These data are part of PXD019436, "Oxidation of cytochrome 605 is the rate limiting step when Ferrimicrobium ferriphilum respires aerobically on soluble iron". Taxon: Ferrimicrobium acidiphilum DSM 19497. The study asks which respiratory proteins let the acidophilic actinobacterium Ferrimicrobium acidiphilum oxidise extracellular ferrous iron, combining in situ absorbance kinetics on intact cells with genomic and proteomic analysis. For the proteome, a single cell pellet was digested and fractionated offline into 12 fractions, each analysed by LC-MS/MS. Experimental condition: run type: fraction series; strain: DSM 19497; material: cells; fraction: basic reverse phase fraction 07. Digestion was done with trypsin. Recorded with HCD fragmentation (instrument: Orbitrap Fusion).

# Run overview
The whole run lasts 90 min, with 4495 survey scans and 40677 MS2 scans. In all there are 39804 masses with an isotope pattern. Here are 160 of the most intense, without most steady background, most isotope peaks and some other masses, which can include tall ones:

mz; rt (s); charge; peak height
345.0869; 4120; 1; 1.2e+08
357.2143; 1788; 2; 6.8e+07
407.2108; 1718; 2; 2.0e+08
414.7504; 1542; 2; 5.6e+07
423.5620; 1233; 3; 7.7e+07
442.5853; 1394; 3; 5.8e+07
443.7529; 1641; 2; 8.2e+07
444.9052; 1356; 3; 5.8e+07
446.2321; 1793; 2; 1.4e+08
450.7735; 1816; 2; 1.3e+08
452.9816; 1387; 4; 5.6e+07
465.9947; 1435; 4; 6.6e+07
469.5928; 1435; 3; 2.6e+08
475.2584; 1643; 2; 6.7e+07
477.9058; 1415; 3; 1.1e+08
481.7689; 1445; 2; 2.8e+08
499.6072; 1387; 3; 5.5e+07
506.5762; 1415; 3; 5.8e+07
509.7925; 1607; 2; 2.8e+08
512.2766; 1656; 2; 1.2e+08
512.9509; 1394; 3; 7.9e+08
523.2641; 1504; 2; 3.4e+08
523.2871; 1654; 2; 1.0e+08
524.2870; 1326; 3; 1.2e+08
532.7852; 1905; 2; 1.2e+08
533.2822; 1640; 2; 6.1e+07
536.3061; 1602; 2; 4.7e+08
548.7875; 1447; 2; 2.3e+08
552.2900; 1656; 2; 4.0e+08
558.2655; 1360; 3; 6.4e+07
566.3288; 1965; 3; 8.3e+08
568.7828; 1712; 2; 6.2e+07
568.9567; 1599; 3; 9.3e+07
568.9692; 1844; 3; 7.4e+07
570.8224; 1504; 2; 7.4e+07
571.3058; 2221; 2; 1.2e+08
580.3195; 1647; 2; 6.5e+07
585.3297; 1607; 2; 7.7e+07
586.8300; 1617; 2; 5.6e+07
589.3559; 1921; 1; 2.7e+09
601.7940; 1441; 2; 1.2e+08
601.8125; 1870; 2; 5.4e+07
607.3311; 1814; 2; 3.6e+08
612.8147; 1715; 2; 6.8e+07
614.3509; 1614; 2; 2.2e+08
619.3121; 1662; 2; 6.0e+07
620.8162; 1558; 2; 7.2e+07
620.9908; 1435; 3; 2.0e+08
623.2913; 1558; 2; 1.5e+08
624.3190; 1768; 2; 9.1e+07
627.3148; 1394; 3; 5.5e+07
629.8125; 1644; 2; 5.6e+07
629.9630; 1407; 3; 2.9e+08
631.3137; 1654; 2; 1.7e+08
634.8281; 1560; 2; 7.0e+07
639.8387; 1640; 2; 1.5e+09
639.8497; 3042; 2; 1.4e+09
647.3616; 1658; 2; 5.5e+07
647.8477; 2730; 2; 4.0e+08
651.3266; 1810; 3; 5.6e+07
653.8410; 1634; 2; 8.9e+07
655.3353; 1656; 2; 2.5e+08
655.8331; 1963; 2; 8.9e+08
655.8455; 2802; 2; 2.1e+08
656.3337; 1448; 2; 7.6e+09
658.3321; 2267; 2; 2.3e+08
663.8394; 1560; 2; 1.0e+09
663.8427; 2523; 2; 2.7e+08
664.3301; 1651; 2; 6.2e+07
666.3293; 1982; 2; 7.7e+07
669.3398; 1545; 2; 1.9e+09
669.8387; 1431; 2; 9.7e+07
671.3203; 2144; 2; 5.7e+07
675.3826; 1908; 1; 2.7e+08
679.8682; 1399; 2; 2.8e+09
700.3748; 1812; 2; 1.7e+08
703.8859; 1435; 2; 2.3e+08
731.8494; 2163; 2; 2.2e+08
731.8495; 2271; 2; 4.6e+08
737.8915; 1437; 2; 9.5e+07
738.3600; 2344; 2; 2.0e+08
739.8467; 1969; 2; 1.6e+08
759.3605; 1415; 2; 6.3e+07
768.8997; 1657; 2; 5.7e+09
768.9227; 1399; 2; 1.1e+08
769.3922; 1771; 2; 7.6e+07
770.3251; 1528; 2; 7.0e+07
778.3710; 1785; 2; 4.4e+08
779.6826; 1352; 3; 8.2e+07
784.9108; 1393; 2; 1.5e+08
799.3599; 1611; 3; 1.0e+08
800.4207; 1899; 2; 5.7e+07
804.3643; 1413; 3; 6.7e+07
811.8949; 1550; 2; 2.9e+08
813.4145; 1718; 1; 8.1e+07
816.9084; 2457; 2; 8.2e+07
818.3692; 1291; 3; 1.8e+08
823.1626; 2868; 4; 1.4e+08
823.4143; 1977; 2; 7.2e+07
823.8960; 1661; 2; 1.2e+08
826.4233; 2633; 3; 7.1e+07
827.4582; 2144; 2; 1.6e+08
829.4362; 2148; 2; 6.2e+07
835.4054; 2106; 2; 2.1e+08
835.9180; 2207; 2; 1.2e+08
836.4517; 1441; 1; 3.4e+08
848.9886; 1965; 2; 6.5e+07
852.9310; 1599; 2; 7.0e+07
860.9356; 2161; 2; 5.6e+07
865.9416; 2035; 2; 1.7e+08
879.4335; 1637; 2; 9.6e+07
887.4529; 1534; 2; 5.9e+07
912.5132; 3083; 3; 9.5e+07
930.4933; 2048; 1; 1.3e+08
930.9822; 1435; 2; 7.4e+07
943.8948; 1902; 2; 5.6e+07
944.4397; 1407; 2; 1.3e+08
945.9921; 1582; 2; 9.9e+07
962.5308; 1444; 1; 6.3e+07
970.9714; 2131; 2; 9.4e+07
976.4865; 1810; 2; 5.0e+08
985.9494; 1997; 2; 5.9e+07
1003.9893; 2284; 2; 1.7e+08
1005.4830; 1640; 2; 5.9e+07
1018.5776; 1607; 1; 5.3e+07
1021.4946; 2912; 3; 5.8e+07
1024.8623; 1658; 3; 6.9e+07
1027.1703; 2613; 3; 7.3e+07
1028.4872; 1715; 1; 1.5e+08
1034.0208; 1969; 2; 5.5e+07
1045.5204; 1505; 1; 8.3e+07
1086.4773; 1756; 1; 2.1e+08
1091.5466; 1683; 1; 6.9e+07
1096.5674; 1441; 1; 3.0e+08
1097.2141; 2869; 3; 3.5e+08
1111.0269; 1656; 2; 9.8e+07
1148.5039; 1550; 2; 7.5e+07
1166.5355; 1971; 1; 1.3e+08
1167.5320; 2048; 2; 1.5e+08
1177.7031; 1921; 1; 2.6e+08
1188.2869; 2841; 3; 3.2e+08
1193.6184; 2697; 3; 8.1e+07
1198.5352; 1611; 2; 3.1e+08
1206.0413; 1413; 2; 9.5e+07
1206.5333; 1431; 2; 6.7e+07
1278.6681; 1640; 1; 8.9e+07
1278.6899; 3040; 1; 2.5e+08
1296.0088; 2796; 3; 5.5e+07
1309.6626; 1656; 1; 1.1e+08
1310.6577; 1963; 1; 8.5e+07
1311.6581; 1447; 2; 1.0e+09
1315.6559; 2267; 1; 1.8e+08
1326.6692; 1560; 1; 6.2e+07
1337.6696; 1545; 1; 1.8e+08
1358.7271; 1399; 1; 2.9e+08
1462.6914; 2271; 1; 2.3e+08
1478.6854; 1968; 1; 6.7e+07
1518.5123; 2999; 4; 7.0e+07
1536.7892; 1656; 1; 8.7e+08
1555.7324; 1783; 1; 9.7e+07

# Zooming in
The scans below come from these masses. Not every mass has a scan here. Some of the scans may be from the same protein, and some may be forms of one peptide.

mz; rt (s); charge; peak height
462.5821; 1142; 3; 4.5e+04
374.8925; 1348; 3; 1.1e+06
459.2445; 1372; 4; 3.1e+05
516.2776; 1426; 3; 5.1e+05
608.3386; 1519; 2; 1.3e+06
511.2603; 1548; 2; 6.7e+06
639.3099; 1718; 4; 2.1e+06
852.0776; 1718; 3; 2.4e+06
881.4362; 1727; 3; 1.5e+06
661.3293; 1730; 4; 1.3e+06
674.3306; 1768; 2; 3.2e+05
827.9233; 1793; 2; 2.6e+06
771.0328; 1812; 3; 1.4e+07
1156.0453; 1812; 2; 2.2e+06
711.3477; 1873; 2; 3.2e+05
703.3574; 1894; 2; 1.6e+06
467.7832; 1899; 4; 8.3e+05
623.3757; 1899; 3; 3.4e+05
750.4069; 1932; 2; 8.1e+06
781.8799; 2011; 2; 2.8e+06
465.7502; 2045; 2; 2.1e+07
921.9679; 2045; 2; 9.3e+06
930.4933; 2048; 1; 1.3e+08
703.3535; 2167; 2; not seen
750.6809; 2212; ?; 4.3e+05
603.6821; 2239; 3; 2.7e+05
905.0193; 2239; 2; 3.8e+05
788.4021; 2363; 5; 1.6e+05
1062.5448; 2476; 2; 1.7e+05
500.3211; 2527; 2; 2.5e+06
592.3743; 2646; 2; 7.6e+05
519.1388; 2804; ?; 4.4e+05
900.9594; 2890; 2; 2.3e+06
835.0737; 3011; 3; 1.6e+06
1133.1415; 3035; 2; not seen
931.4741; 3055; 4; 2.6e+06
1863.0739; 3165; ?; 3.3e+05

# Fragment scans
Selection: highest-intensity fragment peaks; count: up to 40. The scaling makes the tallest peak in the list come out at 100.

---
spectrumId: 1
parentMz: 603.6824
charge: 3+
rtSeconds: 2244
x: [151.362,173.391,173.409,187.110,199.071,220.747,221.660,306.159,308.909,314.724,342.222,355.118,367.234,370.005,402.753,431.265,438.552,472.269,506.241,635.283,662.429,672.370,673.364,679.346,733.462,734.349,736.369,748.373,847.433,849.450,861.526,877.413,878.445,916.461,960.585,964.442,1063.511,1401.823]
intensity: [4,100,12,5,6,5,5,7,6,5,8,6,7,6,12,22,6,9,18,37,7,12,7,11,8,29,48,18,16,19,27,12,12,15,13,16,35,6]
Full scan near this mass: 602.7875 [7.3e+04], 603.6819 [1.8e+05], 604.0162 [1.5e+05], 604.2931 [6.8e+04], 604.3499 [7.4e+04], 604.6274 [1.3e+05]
Possible sequences:
* PIIAAPVAAGVLGGSM(ox)LGAK (90%)
From: Probable membrane transporter protein (FEAC_19270, A0A0D8FVP8)
Ion assignments:
679.346 y7
736.369 y8
849.450 y9
672.370 y15 2+
662.429 b7
733.462 b8
861.526 b10
960.585 b11

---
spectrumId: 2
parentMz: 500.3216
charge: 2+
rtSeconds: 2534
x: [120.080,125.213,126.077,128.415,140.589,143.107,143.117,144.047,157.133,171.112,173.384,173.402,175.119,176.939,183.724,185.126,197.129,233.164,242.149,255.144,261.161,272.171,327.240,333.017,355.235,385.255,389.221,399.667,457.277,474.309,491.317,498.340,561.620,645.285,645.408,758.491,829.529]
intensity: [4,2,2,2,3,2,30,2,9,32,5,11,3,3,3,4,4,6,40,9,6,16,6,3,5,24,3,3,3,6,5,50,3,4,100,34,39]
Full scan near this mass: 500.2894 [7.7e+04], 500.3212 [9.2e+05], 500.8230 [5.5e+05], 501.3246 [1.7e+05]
Possible sequences:
* GLALFLLPR (99%)
From: Putative acyl-CoA dehydrogenase AidB (aidB, A0A0D8FRF4)
Ion assignments:
175.119 y1
272.171 y2
385.255 y3
498.340 y4
645.408 y5
758.491 y6
829.529 y7
171.112 b2
242.149 b3
355.235 b4
255.144 y2-NH3
143.117 a2
327.240 a4
491.317 parent-H2O 2+
157.133 internal LA-CO
185.126 internal LA
233.164 internal LF-CO
261.161 internal LF
120.080 immonium F

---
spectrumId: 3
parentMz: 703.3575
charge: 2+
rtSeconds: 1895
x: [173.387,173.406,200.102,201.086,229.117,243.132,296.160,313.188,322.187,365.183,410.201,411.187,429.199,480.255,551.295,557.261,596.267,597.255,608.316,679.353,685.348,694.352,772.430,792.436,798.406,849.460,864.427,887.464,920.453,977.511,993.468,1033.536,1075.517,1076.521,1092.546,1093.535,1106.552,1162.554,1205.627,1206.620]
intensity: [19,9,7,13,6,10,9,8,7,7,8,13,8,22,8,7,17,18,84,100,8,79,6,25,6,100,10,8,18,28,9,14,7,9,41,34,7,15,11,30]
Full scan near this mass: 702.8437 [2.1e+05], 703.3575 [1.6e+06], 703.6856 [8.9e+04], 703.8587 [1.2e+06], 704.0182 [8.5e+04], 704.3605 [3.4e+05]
Possible sequences:
* Q(deam)ALDQGLAGASAFR (95%)
From: Uncharacterized protein (FEAC_05030, A0A0D8FX19)
Ion assignments:
322.187 y2
480.255 y4
551.295 y5
608.316 y6
679.353 y7
792.436 y8
849.460 y9
977.511 y10
1092.546 y11
1205.627 y12
201.086 b2
429.199 b4
557.261 b5
798.406 b8
1075.517 y11-NH3
296.160 b3-H2O
411.187 b4-H2O
596.267 b6-H2O
597.255 b6-NH3
694.352 parent-H2O 2+
200.102 internal AGA
229.117 internal LD
313.188 internal LAGA

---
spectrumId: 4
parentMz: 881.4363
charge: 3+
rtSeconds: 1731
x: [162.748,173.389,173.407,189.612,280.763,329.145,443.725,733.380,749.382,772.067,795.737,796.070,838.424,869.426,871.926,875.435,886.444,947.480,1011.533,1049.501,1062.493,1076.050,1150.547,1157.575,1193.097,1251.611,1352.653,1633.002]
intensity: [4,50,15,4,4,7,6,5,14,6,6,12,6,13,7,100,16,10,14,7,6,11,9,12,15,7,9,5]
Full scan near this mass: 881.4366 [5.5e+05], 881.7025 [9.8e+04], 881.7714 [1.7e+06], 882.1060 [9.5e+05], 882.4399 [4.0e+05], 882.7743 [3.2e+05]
Possible sequences:
* EQAYEKDTLVLTTTYHTETGSVR (99%)
From: Trehalase (FEAC_05640, A0A0D8FX71)
Ion assignments:
749.382 y7
886.444 y8
443.725 y8 2+
1049.501 y9
1150.547 y10
1251.611 y11
1352.653 y12
733.380 y13 2+
1011.533 y18 2+
1076.050 y19 2+
1157.575 y20 2+
1193.097 y21 2+
795.737 y21 3+
838.424 y22 3+
329.145 b3
947.480 b16 2+
1062.493 b18 2+
869.426 y8-NH3
875.435 parent-H2O 3+
796.070 y21 3+ 13C

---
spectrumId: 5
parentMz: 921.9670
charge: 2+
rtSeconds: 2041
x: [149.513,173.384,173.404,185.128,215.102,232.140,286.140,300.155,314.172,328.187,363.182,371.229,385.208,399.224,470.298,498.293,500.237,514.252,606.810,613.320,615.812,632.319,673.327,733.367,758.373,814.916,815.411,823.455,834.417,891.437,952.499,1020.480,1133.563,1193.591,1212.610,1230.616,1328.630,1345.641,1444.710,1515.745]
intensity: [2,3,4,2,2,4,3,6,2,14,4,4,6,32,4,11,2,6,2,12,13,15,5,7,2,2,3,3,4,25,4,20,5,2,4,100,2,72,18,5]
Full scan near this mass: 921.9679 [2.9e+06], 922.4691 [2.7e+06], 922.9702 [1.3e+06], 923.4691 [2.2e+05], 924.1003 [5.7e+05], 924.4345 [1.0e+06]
Possible sequences:
* VDIAVDPIEGTTPTAMGR (99%)
From: Fructose-1,6-bisphosphatase (glpX, A0A0D8FX58)
Ion assignments:
232.140 y2
363.182 y3
632.319 y6
733.367 y7
834.417 y8
891.437 y9
1020.480 y10
1133.563 y11
1230.616 y12
615.812 y12 2+
1345.641 y13
673.327 y13 2+
1444.710 y14
1515.745 y15
758.373 y15 2+
814.916 y16 2+
215.102 b2
328.187 b3
399.224 b4
498.293 b5
613.320 b6
823.455 b8
952.499 b9
1212.610 y12-H2O
606.810 y12-H2O 2+
371.229 a4
470.298 a5
185.128 internal IA
286.140 internal AVD
300.155 internal DIA
815.411 y16 2+ 13C

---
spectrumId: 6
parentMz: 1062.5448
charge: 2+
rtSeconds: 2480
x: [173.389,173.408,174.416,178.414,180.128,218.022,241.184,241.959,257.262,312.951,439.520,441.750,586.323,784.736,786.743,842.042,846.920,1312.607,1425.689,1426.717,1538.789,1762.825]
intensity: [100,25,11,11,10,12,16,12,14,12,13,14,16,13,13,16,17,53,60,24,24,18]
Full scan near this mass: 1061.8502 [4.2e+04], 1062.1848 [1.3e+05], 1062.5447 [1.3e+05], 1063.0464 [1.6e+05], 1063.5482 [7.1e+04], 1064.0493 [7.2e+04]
Possible sequences:
* GISSQLILN(deam)GEQVEESLIHG (40%)
* GISSQLILNGEQ(deam)VEESLIHG (10%)
The site of the modification is ambiguous.
From: Polyphosphate kinase (ppk, A0A0D8FYC9), if the peptide is right
Ion assignments under the best match:
1312.607 y12
1425.689 y13
1538.789 y14
586.323 b6

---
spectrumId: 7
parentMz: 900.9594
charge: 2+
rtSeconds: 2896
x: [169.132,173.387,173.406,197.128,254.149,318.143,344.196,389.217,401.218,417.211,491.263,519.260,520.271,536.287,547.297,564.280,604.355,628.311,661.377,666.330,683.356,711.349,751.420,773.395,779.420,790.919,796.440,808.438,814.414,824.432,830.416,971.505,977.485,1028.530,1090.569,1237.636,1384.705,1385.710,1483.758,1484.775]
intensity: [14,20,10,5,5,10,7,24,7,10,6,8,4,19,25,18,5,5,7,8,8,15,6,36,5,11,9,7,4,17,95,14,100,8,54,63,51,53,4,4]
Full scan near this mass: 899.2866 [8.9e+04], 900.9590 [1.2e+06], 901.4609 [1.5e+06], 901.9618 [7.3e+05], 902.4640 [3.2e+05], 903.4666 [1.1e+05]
Possible sequences:
* YGPVFFLFGPEPQFR (99%)
From: PAC2 family protein (FEAC_07250, A0A0D8FWE7)
Ion assignments:
547.297 y4
773.395 y6
830.416 y7
977.485 y8
1090.569 y9
1237.636 y10
1384.705 y11
1483.758 y12
790.919 y13 2+
318.143 b3
417.211 b4
564.280 b5
711.349 b6
824.432 b7
971.505 b8
1028.530 b9
389.217 a4
536.287 a5
683.356 a6
796.440 a7
169.132 internal PV-CO
197.128 internal PV
254.149 internal GPV
344.196 internal PVF
401.218 internal GPVF
491.263 internal PVFF
751.420 internal PVFFLF
1385.710 y11 13C

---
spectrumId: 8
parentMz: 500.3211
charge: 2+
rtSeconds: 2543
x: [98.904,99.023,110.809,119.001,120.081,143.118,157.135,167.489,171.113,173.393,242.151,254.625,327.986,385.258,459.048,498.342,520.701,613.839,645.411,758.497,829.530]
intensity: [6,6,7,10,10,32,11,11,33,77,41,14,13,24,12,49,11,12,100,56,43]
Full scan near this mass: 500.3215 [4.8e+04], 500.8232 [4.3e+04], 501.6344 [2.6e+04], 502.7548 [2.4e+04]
Same precursor as scan 2 and at about the same time. Recurring here: scan 2's b2, b3, y3, y4, y5, y6 and y7.
Possible sequences:
* GLALFLLPR (99%)
From: Putative acyl-CoA dehydrogenase AidB (aidB, A0A0D8FRF4)
Ion assignments:
385.258 y3
498.342 y4
645.411 y5
758.497 y6
829.530 y7
171.113 b2
242.151 b3
143.118 a2
120.081 immonium F

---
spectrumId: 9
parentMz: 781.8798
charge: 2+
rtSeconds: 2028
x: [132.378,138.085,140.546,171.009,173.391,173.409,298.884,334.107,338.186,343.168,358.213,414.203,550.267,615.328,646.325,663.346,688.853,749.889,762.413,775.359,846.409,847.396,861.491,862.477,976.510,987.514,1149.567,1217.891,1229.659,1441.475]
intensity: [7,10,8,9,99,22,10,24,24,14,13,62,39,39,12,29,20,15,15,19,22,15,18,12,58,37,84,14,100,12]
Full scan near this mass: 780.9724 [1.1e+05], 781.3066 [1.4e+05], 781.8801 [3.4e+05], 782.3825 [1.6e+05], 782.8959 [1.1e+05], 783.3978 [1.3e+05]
Possible sequences:
* ADM(ox)PGVDVVLPDYR (99%)
From: Ribonuclease J 1 (rnjA, A0A0D8FVU2)
Ion assignments:
338.186 y2
550.267 y4
663.346 y5
762.413 y6
861.491 y7
976.510 y8
1229.659 y11
615.328 y11 2+
688.853 y12 2+
334.107 b3
646.325 y5-NH3

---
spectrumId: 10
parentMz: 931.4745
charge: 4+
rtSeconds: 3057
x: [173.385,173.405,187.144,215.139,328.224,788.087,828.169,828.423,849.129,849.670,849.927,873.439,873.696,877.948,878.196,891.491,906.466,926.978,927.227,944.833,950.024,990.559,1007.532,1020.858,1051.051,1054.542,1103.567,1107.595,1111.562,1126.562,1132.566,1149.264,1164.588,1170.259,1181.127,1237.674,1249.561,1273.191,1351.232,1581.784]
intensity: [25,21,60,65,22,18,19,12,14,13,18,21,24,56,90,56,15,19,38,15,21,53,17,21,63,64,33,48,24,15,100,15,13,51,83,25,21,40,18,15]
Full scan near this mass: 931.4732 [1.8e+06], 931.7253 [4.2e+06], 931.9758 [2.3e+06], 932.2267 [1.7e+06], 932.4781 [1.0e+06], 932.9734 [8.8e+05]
Possible sequences:
* TLLSM(ox)TDDEGVAIFISDTSDKLNHLVSTLSTAGVR (90%)
From: Uncharacterized protein (FEAC_05030, A0A0D8FX19)
Ion assignments:
891.491 y9
990.559 y10
950.024 y18 2+
1007.532 y19 2+
1051.051 y20 2+
1107.595 y21 2+
1181.127 y22 2+
1237.674 y23 2+
1273.191 y24 2+
849.129 y24 3+
1351.232 y26 2+
1020.858 y29 3+
1054.542 y30 3+
1132.566 y32 3+
849.670 y32 4+
1170.259 y33 3+
877.948 y33 4+
215.139 b2
328.224 b3
1249.561 b12
187.144 a2
926.978 parent-H2O 4+
927.227 parent-NH3 4+
849.927 y32 4+ 13C
878.196 y33 4+ 13C

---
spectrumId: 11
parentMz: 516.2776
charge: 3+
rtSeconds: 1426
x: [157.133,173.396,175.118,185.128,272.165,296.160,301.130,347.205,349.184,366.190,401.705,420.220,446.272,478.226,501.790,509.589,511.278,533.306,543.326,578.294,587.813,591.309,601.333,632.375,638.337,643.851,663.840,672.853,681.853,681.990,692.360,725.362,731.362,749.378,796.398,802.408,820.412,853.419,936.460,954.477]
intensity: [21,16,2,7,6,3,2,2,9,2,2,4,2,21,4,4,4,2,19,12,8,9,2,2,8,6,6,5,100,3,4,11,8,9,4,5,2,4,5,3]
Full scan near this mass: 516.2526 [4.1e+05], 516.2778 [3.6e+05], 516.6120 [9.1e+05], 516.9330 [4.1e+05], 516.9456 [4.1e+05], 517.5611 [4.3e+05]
Possible sequences:
* AISTGDRVDVIGTSR (99%)
From: Large ribosomal subunit protein uL3 (rplC, A0A0D8FYR0)
Ion assignments:
175.118 y1
420.220 y4
533.306 y5
632.375 y6
501.790 y9 2+
587.813 y11 2+
638.337 y12 2+
681.853 y13 2+
185.128 b2
272.165 b3
672.853 y13-H2O 2+
157.133 a2

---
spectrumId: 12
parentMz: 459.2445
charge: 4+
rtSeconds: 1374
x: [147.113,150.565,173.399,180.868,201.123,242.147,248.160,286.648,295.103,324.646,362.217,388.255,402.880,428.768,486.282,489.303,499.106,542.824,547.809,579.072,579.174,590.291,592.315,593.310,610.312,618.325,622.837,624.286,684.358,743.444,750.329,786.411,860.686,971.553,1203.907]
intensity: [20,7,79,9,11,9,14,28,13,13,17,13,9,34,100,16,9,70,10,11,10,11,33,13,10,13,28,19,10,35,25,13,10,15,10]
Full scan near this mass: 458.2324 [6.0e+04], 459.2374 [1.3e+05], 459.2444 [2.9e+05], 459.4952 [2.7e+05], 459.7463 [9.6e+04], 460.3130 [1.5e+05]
Possible sequences: no confident match

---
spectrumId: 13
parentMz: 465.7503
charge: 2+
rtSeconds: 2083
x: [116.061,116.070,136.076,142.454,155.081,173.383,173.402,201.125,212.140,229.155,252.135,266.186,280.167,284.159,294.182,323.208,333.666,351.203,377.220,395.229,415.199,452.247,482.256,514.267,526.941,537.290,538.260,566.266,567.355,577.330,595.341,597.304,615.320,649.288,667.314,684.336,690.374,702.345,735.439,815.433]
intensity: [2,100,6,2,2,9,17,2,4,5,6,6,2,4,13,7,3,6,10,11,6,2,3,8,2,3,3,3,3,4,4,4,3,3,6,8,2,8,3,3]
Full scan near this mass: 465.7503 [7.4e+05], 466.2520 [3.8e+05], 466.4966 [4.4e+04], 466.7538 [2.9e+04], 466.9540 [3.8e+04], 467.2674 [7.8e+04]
Possible sequences:
* YGPPVTSLP (99%)
From: Inner membrane protein YhaI (yhaI, A0A0D8FU62)
Ion assignments:
116.070 y1
229.155 y2
415.199 b4
514.267 b5
615.320 b6
702.345 b7
815.433 b8
595.341 y6-H2O
597.304 b6-H2O
684.336 b7-H2O
155.081 internal GP
201.125 internal VT
252.135 internal GPP
294.182 internal PPV
351.203 internal GPPV
395.229 internal PPVT
136.076 immonium Y

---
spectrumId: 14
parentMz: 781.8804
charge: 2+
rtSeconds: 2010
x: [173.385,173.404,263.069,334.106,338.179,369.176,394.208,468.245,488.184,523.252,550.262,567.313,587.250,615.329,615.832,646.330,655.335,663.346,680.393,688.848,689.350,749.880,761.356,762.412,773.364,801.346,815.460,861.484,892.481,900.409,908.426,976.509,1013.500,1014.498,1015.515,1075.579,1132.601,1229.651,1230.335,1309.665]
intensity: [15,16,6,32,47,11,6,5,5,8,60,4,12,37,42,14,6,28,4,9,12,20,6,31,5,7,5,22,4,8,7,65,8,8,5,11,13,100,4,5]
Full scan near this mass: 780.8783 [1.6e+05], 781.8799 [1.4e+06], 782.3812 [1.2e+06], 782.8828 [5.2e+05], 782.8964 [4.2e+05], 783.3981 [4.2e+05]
The same precursor as scan 9 and at about the same time. Shared peaks include that scan's y4, y5, y6, y7, y8, y11, y11 2+ and y12 2+.
Possible sequences:
* ADM(ox)PGVDVVLPDYR (99%)
From: Ribonuclease J 1 (rnjA, A0A0D8FVU2)
Ion assignments:
338.179 y2
550.262 y4
663.346 y5
762.412 y6
861.484 y7
976.509 y8
1075.579 y9
1132.601 y10
1229.651 y11
615.329 y11 2+
688.848 y12 2+
334.106 b3
488.184 b5
587.250 b6
801.346 b8
900.409 b9
1013.500 b10
523.252 b6-CH4SO
749.880 parent-CH4SO 2+
773.364 parent-NH3 2+
263.069 internal DM(ox)
369.176 internal PGVD
468.245 internal PGVDV
567.313 internal PGVDVV
615.832 y11 2+ 13C
689.350 y12 2+ 13C
1014.498 b10 13C

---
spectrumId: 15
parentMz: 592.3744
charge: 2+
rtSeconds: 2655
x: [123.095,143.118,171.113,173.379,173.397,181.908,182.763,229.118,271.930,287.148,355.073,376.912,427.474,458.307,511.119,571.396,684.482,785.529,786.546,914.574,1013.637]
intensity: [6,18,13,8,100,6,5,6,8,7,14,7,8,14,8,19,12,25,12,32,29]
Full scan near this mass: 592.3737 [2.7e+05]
Possible sequences:
* AVVETLLAVLR (99%)
From: HTH-type transcriptional regulator GltC (gltC1, A0A0D8FUU1)
Ion assignments:
458.307 y4
571.396 y5
684.482 y6
785.529 y7
914.574 y8
1013.637 y9
171.113 b2
143.118 a2
229.118 internal VE

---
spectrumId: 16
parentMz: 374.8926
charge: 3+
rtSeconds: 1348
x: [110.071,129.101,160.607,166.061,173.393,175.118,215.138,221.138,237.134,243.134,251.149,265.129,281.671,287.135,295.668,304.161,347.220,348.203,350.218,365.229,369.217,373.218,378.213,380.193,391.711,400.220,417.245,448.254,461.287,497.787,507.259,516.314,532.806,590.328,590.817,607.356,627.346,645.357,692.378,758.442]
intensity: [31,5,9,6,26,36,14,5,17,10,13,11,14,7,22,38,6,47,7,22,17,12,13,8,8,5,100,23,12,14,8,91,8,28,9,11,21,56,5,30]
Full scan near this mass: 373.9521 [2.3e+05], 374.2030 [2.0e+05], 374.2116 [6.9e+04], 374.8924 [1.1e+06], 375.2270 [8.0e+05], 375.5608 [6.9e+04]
Possible sequences:
* KVHLEVLER (99%)
From: Putative acyl-CoA dehydrogenase AidB (aidB, A0A0D8FRF4)
Ion assignments:
175.118 y1
304.161 y2
417.245 y3
516.314 y4
645.357 y5
758.442 y6
448.254 y7 2+
497.787 y8 2+
365.229 b3
607.356 b5
287.135 y2-NH3
400.220 y3-NH3
627.346 y5-H2O
347.220 b3-H2O
348.203 b3-NH3
461.287 b4-NH3
590.328 b5-NH3
295.668 b5-NH3 2+
369.217 parent-NH3 3+
215.138 internal LE-CO
237.134 internal VH
243.134 internal LE
251.149 internal HL
350.218 internal VHL
380.193 internal HLE
110.071 immonium H

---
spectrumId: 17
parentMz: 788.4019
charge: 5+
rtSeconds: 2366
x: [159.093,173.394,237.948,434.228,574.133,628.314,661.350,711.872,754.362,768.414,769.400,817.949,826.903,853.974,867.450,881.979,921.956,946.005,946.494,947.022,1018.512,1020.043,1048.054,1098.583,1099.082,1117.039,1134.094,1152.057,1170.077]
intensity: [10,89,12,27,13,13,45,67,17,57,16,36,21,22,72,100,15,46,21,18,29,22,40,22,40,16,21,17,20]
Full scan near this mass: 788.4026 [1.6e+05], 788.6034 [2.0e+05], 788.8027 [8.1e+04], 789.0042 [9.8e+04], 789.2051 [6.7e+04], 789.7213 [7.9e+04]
Possible sequences:
* HRFDPTIPAFGSWSAATGFQGAVLTGTTRPVYVDGTR selected as M+1 (90%)
From: Leucine-binding protein domain-containing protein (FEAC_01550, A0A0D8FY18)
Ion assignments:
661.350 y12 2+
711.872 y13 2+
768.414 y14 2+
817.949 y15 2+
881.979 y17 2+
946.005 y18 2+
1048.054 y20 2+
1098.583 y21 2+
1134.094 y22 2+
754.362 b6
867.450 b7
434.228 b7 2+
921.956 b17 2+
1152.057 b22 2+
946.494 b8-H2O
1018.512 b9-NH3
826.903 b15-H2O 2+
159.093 immonium W
1099.082 y21 2+ 13C

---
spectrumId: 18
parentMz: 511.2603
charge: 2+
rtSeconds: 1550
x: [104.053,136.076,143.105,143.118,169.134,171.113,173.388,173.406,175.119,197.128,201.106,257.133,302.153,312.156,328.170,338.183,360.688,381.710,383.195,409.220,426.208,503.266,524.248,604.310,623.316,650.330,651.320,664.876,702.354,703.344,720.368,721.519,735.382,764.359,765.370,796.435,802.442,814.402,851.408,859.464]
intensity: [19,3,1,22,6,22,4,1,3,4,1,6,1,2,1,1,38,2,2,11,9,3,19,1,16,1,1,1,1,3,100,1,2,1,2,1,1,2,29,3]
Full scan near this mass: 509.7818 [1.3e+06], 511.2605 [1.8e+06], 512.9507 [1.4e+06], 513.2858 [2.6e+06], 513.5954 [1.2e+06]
Possible sequences:
* AVMPVDAYR (99%)
From: 18 kDa heat shock protein (FEAC_27360, A0A0D8FTF7)
Ion assignments:
175.119 y1
338.183 y2
409.220 y3
524.248 y4
623.316 y5
720.368 y6
360.688 y6 2+
851.408 y7
426.208 y7 2+
171.113 b2
302.153 b3
702.354 y6-H2O
703.344 y6-NH3
143.118 a2
169.134 internal PV-CO
197.128 internal PV
312.156 internal PVD
328.170 internal VMP
383.195 internal PVDA
104.053 immonium M
136.076 immonium Y

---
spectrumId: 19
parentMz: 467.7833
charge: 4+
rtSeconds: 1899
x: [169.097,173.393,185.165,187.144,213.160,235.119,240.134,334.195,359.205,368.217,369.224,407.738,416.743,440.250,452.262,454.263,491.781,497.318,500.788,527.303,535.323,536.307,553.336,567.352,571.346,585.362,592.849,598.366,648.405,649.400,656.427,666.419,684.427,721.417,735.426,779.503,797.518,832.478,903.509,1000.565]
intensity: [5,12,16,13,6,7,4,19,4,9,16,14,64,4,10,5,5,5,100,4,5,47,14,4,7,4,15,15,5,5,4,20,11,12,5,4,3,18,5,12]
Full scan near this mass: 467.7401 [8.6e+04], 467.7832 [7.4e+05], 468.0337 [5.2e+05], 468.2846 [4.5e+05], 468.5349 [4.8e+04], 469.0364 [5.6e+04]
Possible sequences:
* VITLGSLLAPAPHTKPPR (99%)
From: PAC2 family protein (FEAC_07250, A0A0D8FWE7)
Ion assignments:
369.224 y3
497.318 y4
598.366 y5
735.426 y6
368.217 y6 2+
832.478 y7
416.743 y7 2+
903.509 y8
452.262 y8 2+
1000.565 y9
500.788 y9 2+
334.195 y9 3+
536.307 y10 2+
592.849 y11 2+
721.417 y14 2+
213.160 b2
571.346 b6
684.427 b7
797.518 b8
407.738 y7-H2O 2+
491.781 y9-H2O 2+
527.303 y10-H2O 2+
553.336 b6-H2O
666.419 b7-H2O
779.503 b8-H2O
185.165 a2
169.097 internal AP
235.119 internal PH
240.134 internal APA

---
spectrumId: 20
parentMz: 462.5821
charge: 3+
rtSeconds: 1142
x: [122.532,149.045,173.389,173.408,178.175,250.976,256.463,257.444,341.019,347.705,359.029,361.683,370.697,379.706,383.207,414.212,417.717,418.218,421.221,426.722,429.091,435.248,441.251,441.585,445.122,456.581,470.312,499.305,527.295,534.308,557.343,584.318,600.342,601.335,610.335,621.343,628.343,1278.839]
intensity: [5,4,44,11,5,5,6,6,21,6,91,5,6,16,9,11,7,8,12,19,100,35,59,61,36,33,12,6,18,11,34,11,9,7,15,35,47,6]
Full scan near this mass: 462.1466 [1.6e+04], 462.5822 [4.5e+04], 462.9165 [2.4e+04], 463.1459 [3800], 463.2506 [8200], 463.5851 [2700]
Possible sequences:
* RGEAITHSIVM(ox)R (99%)
From: Fructose-1,6-bisphosphatase (glpX, A0A0D8FX58)
Ion assignments:
421.221 y3
534.308 y4
621.343 y5
379.706 y6 2+
414.212 b4
527.295 b5
628.343 b6
383.207 b7 2+
426.722 b8 2+
470.312 y4-CH4SO
557.343 y5-CH4SO
347.705 y6-CH4SO 2+
370.697 y6-H2O 2+
610.335 b6-H2O
417.717 b8-H2O 2+
499.305 a5
441.251 parent-CH4SO 3+
456.581 parent-H2O 3+
418.218 b8-H2O 2+ 13C
441.585 parent-CH4SO 3+ 13C

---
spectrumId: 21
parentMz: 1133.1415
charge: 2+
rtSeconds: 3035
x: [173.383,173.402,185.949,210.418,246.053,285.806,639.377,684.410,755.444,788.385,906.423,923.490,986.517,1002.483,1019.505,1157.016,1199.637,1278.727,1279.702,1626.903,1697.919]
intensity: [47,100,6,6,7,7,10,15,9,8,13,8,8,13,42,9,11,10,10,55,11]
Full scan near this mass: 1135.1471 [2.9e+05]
Possible sequences:
* LANAVVAM(ox)ATGKKVHLEVLER (55%)
From: Putative acyl-CoA dehydrogenase AidB (aidB, A0A0D8FRF4), if the peptide is right
Ion assignments:
1626.903 y14
1697.919 y15
639.377 b7

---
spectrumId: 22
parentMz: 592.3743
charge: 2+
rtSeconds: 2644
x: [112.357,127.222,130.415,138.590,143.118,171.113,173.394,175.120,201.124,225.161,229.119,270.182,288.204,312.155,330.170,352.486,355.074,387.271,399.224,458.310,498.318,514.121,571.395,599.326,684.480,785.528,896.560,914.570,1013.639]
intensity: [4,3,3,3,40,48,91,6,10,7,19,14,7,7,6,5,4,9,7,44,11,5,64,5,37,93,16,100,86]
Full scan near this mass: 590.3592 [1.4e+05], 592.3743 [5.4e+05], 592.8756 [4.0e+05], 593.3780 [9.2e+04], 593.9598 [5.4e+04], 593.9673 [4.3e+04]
Same precursor as scan 15 and at about the same time. Shared peaks include scan 15's b2, y4, y5, y6, y7, y8 and y9.
Possible sequences:
* AVVETLLAVLR (99%)
From: HTH-type transcriptional regulator GltC (gltC1, A0A0D8FUU1)
Ion assignments:
175.120 y1
288.204 y2
387.271 y3
458.310 y4
571.395 y5
684.480 y6
785.528 y7
914.570 y8
1013.639 y9
171.113 b2
270.182 b3
399.224 b4
498.318 y9-H2O 2+
143.118 a2
201.124 internal VE-CO
229.119 internal VE
312.155 internal VET-H2O
330.170 internal VET

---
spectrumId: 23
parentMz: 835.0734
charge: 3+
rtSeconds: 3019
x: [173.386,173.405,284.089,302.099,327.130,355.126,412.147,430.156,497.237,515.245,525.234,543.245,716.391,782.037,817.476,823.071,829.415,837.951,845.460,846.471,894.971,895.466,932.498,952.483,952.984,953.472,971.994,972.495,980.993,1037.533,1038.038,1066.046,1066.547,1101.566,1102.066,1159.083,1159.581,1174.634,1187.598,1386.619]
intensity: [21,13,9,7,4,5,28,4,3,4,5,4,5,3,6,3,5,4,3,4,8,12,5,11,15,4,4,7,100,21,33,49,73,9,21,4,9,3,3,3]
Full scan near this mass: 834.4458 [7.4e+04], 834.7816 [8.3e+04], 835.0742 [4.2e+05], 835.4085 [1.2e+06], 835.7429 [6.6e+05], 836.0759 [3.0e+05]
Possible sequences:
* EGDAGLGDDEITRELDELLESVK (99%)
From: Thioredoxin (trxA1, A0A0D8FWZ9)
Ion assignments:
817.476 y7
932.498 y8
1174.634 y10
716.391 y12 2+
894.971 y15 2+
952.483 y16 2+
980.993 y17 2+
1037.533 y18 2+
1066.046 y19 2+
1101.566 y20 2+
1159.083 y21 2+
1187.598 y22 2+
302.099 b3
430.156 b5
543.245 b6
971.994 y17-H2O 2+
284.089 b3-H2O
355.126 b4-H2O
412.147 b5-H2O
525.234 b6-H2O
515.245 a6
895.466 y15 2+ 13C
952.984 y16 2+ 13C
972.495 y17-H2O 2+ 13C
1038.038 y18 2+ 13C
1066.547 y19 2+ 13C
1102.066 y20 2+ 13C
1159.581 y21 2+ 13C

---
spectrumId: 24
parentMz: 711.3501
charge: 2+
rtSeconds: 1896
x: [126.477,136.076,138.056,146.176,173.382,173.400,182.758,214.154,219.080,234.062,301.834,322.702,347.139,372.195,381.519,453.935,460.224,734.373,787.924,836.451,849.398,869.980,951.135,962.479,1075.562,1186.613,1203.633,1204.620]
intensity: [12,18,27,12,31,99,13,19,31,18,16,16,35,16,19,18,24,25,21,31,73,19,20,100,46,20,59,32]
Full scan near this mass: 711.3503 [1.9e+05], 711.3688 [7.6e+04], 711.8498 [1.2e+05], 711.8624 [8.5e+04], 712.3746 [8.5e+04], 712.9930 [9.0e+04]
Possible sequences:
* AM(ox)QIIDELESTR (90%)
From: Anthranilate synthase component 1 (trpE, A0A0D8FUL2)
Ion assignments:
734.373 y6
849.398 y7
962.479 y8
1075.562 y9
1203.633 y10
219.080 b2
347.139 b3
460.224 b4
1186.613 y10-NH3

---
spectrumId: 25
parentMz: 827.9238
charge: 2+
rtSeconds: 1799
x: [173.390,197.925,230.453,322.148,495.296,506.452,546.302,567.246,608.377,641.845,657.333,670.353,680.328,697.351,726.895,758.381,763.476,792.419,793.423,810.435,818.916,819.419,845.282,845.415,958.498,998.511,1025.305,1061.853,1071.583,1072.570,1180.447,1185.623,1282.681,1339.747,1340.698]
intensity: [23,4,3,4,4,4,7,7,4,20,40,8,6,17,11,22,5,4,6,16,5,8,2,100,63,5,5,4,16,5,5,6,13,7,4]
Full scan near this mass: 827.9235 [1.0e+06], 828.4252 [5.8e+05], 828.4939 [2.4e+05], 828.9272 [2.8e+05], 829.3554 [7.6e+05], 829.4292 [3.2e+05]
Possible sequences:
* SDLGPNLISTPQGAER (99%)
From: Anthranilate synthase component 1 (trpE, A0A0D8FUL2)
Ion assignments:
657.333 y6
758.381 y7
845.415 y8
958.498 y9
1071.583 y10
1185.623 y11
1282.681 y12
641.845 y12 2+
670.353 y13 2+
726.895 y14 2+
697.351 b7
810.435 b8
998.511 b10
567.246 b6-NH3
680.328 b7-NH3
792.419 b8-H2O
818.916 parent-H2O 2+
819.419 parent-NH3 2+

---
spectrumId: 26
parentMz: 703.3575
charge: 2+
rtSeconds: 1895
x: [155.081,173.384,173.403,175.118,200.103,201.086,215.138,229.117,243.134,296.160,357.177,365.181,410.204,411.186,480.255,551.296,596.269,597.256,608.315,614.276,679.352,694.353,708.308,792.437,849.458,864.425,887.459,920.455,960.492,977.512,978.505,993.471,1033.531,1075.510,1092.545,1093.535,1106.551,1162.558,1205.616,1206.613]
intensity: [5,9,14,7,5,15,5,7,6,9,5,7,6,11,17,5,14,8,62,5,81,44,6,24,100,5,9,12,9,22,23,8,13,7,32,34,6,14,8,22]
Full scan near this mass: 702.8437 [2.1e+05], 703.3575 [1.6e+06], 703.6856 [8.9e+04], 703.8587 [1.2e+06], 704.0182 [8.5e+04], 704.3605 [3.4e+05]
Same precursor as scan 3 and at about the same time. Recurring here: that scan's y5, y6, y7, y8, y9, y10, y11 and y12.
Possible sequences:
* Q(deam)ALDQGLAGASAFR (50%)
* QALDQ(deam)GLAGASAFR (45%)
The site of the modification is ambiguous.
From: Uncharacterized protein (FEAC_05030, A0A0D8FX19)
Ion assignments under the best match:
175.118 y1
480.255 y4
551.296 y5
608.315 y6
679.352 y7
792.437 y8
849.458 y9
977.512 y10
1092.545 y11
1205.616 y12
201.086 b2
614.276 b6
960.492 y10-NH3
1075.510 y11-NH3
296.160 b3-H2O
411.186 b4-H2O
596.269 b6-H2O
597.256 b6-NH3
694.353 parent-H2O 2+
200.103 internal AGA
229.117 internal LD
357.177 internal LDQ

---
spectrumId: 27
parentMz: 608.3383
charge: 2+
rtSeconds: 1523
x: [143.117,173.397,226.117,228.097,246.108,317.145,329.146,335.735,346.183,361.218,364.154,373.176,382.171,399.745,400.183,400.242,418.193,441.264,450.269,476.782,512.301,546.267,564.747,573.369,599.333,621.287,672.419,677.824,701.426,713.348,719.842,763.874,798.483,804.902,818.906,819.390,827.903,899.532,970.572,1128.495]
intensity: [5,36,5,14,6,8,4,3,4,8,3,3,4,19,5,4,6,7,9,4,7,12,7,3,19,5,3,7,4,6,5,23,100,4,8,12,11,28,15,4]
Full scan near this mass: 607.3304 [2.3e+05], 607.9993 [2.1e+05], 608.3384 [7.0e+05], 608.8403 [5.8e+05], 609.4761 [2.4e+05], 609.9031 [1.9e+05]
Possible sequences:
* SSAATPQLVSVR (99%)
From: Ribonuclease J 1 (rnjA, A0A0D8FVU2)
Ion assignments:
361.218 y3
573.369 y5
701.426 y6
798.483 y7
399.745 y7 2+
899.532 y8
450.269 y8 2+
970.572 y9
246.108 b3
317.145 b4
418.193 b5
441.264 y8-H2O 2+
476.782 y9-H2O 2+
512.301 y10-H2O 2+
228.097 b3-H2O
400.183 b5-H2O
599.333 parent-H2O 2+
226.117 internal PQ

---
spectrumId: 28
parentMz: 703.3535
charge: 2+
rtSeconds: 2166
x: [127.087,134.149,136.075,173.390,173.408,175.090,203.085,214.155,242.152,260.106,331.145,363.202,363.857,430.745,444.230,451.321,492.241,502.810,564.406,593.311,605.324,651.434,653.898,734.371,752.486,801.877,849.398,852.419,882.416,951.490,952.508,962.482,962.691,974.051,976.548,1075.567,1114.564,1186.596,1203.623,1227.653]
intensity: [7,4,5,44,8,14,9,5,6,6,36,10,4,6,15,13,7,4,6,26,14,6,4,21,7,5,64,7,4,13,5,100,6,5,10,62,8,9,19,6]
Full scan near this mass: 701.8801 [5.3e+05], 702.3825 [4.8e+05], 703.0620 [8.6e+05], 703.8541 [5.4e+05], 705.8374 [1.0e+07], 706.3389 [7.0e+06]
Against scan 24, the neutral mass is about 15.99 Da lighter. Recurring here: that scan's y6, y7, y8, y9 and y10. Moved by the same mass: scan 24's b2 to 203.085, b3 to 331.145, b4 to 444.230.
Possible sequences:
* AMQIIDELESTR (99%)
From: Anthranilate synthase component 1 (trpE, A0A0D8FUL2)
Ion assignments:
363.202 y3
492.241 y4
605.324 y5
734.371 y6
849.398 y7
962.482 y8
1075.567 y9
1203.623 y10
203.085 b2
331.145 b3
444.230 b4
1186.596 y10-NH3
593.311 y10-H2O 2+
175.090 a2
214.155 internal QI-CO
242.152 internal QI
260.106 internal MQ

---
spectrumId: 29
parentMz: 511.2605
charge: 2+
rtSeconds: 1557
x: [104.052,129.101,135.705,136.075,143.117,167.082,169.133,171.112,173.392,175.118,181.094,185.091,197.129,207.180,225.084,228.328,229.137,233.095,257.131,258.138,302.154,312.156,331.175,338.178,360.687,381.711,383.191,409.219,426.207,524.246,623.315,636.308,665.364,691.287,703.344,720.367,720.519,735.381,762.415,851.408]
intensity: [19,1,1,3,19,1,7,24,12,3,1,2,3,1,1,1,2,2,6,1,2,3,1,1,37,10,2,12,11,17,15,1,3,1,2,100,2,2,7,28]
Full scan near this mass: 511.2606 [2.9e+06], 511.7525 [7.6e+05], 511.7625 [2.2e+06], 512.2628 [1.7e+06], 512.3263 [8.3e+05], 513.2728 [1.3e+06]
The same precursor as scan 18 and at about the same time. Recurring here: that scan's y1, y3, y4, y5, y6, y6 2+, y7 and y7 2+.
Possible sequences:
* AVMPVDAYR (99%)
From: 18 kDa heat shock protein (FEAC_27360, A0A0D8FTF7)
Ion assignments:
175.118 y1
409.219 y3
524.246 y4
623.315 y5
720.367 y6
360.687 y6 2+
851.408 y7
426.207 y7 2+
171.112 b2
302.154 b3
703.344 y6-NH3
143.117 a2
169.133 internal PV-CO
197.129 internal PV
312.156 internal PVD
383.191 internal PVDA
104.052 immonium M
136.075 immonium Y

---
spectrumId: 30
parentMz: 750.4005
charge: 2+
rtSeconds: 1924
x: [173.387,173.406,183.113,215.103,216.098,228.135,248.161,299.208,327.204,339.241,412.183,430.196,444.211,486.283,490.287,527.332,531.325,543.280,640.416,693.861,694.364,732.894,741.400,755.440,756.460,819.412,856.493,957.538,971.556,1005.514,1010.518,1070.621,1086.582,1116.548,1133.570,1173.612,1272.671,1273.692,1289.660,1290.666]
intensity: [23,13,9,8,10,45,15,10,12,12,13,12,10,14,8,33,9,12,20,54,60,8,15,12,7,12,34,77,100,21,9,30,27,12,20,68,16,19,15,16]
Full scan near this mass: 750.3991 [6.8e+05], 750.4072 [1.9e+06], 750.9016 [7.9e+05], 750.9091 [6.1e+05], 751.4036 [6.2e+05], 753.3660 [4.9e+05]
Possible sequences:
* LPGVQSVDVDLETK (98%)
From: Copper chaperone CopZ (copZ, A0A0D8FRY5)
Ion assignments:
248.161 y2
490.287 y4
819.412 y7
1005.514 y9
1133.570 y10
1289.660 y12
693.861 y13 2+
1010.518 b10
1116.548 y10-NH3
741.400 parent-H2O 2+
694.364 y13 2+ 13C
1290.666 y12 13C
Apparently also in the isolation window: VDSQLTTDIPLAAR (2+), giving b2 215.103, b4 430.196, y5 527.332, b5 543.280, y6 640.416, y7 755.440, y8 856.493, y9 957.538, y10 1070.621

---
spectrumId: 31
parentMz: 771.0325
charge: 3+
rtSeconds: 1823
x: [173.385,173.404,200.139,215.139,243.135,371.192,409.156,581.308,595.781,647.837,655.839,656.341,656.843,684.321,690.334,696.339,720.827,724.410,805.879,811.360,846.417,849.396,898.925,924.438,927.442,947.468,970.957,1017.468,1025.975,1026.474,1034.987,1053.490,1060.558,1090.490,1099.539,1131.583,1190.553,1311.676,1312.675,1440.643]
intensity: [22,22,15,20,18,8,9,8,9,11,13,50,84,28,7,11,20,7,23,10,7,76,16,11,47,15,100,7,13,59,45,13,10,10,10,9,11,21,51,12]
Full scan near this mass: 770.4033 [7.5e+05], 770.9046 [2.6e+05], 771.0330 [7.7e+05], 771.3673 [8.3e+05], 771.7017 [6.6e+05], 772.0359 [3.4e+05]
Possible sequences:
* LEQSGVSGISYHEIDDYGSVR (99%)
From: Ribonuclease J 1 (rnjA, A0A0D8FVU2)
Ion assignments:
581.308 y5
696.339 y6
811.360 y7
924.438 y8
1053.490 y9
1190.553 y10
595.781 y10 2+
1440.643 y12
720.827 y12 2+
805.879 y14 2+
849.396 y15 2+
898.925 y16 2+
927.442 y17 2+
970.957 y18 2+
1034.987 y19 2+
243.135 b2
371.192 b3
1025.975 y19-H2O 2+
1026.474 y19-NH3 2+
684.321 b7-NH3
215.139 a2

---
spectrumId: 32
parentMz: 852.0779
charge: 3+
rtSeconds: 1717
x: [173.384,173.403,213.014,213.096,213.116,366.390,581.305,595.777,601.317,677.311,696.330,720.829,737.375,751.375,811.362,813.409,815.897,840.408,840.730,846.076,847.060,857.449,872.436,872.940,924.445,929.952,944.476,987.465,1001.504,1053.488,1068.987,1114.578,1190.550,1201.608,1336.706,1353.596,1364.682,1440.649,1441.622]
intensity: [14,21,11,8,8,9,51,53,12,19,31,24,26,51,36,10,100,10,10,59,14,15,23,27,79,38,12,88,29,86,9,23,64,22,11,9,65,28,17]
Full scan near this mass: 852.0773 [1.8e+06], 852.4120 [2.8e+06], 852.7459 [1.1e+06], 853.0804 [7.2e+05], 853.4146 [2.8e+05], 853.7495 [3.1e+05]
Relative to scan 31, the neutral mass is about 243.14 Da heavier. Recurring here: scan 31's y6, y7, y8, y9, y10, y10 2+, y12 and y12 2+.
Possible sequences:
* SRLEQSGVSGISYHEIDDYGSVR (99%)
From: Ribonuclease J 1 (rnjA, A0A0D8FVU2)
Ion assignments:
581.305 y5
696.330 y6
811.362 y7
924.445 y8
1053.488 y9
1190.550 y10
595.777 y10 2+
1353.596 y11
677.311 y11 2+
1440.649 y12
720.829 y12 2+
857.449 b8
944.476 b9
1001.504 b10
1114.578 b11
1201.608 b12
601.317 b12 2+
1364.682 b13
751.375 b14 2+
815.897 b15 2+
872.436 b16 2+
929.952 b17 2+
987.465 b18 2+
1068.987 b19 2+
846.076 parent-H2O 3+
872.940 b16 2+ 13C

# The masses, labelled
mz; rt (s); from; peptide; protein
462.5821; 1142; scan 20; RGEAITHSIVM(ox)R; glpX
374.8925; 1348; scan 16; KVHLEVLER; aidB
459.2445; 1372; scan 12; unknown; -
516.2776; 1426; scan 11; AISTGDRVDVIGTSR; rplC
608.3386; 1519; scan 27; SSAATPQLVSVR; rnjA
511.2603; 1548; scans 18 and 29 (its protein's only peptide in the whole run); AVMPVDAYR; 18 kDa heat shock protein (A0A0D8FTF7) (rests on one peptide)
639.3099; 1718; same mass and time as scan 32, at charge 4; SRLEQSGVSGISYHEIDDYGSVR; rnjA
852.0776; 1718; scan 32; SRLEQSGVSGISYHEIDDYGSVR; rnjA
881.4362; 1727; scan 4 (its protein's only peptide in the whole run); EQAYEKDTLVLTTTYHTETGSVR; Trehalase (A0A0D8FX71) (rests on one peptide)
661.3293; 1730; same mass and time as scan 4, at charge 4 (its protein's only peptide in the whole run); EQAYEKDTLVLTTTYHTETGSVR; Trehalase (A0A0D8FX71) (rests on one peptide)
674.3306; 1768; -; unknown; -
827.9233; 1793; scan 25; SDLGPNLISTPQGAER; trpE
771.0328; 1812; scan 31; LEQSGVSGISYHEIDDYGSVR; rnjA
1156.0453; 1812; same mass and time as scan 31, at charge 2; LEQSGVSGISYHEIDDYGSVR; rnjA
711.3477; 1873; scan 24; AM(ox)QIIDELESTR; trpE
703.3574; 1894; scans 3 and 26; Q(deam)ALDQGLAGASAFR; Uncharacterized protein (A0A0D8FX19)
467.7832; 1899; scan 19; VITLGSLLAPAPHTKPPR; PAC2 family protein (A0A0D8FWE7)
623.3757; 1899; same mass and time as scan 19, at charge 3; VITLGSLLAPAPHTKPPR; PAC2 family protein (A0A0D8FWE7)
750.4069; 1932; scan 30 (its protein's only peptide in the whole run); LPGVQSVDVDLETK; copZ (rests on one peptide)
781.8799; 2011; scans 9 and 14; ADM(ox)PGVDVVLPDYR; rnjA
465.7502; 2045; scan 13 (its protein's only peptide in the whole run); YGPPVTSLP; yhaI (rests on one peptide)
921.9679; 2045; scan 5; VDIAVDPIEGTTPTAMGR; glpX
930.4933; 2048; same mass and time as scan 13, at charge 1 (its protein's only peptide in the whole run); YGPPVTSLP; yhaI (rests on one peptide)
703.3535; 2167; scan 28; AMQIIDELESTR; trpE
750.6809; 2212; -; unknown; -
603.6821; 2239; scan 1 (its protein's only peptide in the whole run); PIIAAPVAAGVLGGSM(ox)LGAK; Probable membrane transporter protein (A0A0D8FVP8) (rests on one peptide)
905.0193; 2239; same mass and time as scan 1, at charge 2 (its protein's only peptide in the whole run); PIIAAPVAAGVLGGSM(ox)LGAK; Probable membrane transporter protein (A0A0D8FVP8) (rests on one peptide)
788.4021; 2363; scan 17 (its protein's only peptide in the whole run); HRFDPTIPAFGSWSAATGFQGAVLTGTTRPVYVDGTR selected as M+1; Leucine-binding protein domain-containing protein (A0A0D8FY18) (rests on one peptide)
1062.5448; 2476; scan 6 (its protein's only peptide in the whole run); GISSQLILN(deam)GEQVEESLIHG (only a guess); ppk, if the peptide is right (rests on one peptide)
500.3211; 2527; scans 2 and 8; GLALFLLPR; aidB
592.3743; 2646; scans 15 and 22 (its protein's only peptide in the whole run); AVVETLLAVLR; gltC1 (rests on one peptide)
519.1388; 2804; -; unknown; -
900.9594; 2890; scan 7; YGPVFFLFGPEPQFR; PAC2 family protein (A0A0D8FWE7)
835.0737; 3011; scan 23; EGDAGLGDDEITRELDELLESVK; trxA1
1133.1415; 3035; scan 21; LANAVVAM(ox)ATGKKVHLEVLER (uncertain); aidB, if the peptide is right
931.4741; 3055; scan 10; TLLSM(ox)TDDEGVAIFISDTSDKLNHLVSTLSTAGVR; Uncharacterized protein (A0A0D8FX19)
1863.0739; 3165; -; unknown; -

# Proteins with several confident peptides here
- Scans 2, 8 and 16: 2 peptides of Putative acyl-CoA dehydrogenase AidB (aidB, A0A0D8FRF4). These scans cover residues 217-225 and 294-302 of its 534 residues. Scan 21 may belong here too.
- Scans 3, 10 and 26: 2 peptides of Uncharacterized protein (FEAC_05030, A0A0D8FX19). These scans cover residues 28-41 and 56-90 of its 104 residues.
- Scans 5 and 20: 2 peptides of Fructose-1,6-bisphosphatase (glpX, A0A0D8FX58). These scans cover residues 86-103 and 292-303 of its 328 residues.
- Scans 7 and 19: 2 peptides of PAC2 family protein (FEAC_07250, A0A0D8FWE7). These scans cover residues 92-106 and 126-143 of its 284 residues.
- Scans 9, 14, 27, 31 and 32: 4 peptides of Ribonuclease J 1 (rnjA, A0A0D8FVU2). These scans cover residues 3-14, 47-60 and 108-130 of its 555 residues.
- Scans 24, 25 and 28: 2 peptides of Anthranilate synthase component 1 (trpE, A0A0D8FUL2). These scans cover residues 201-216 and 410-421 of its 500 residues.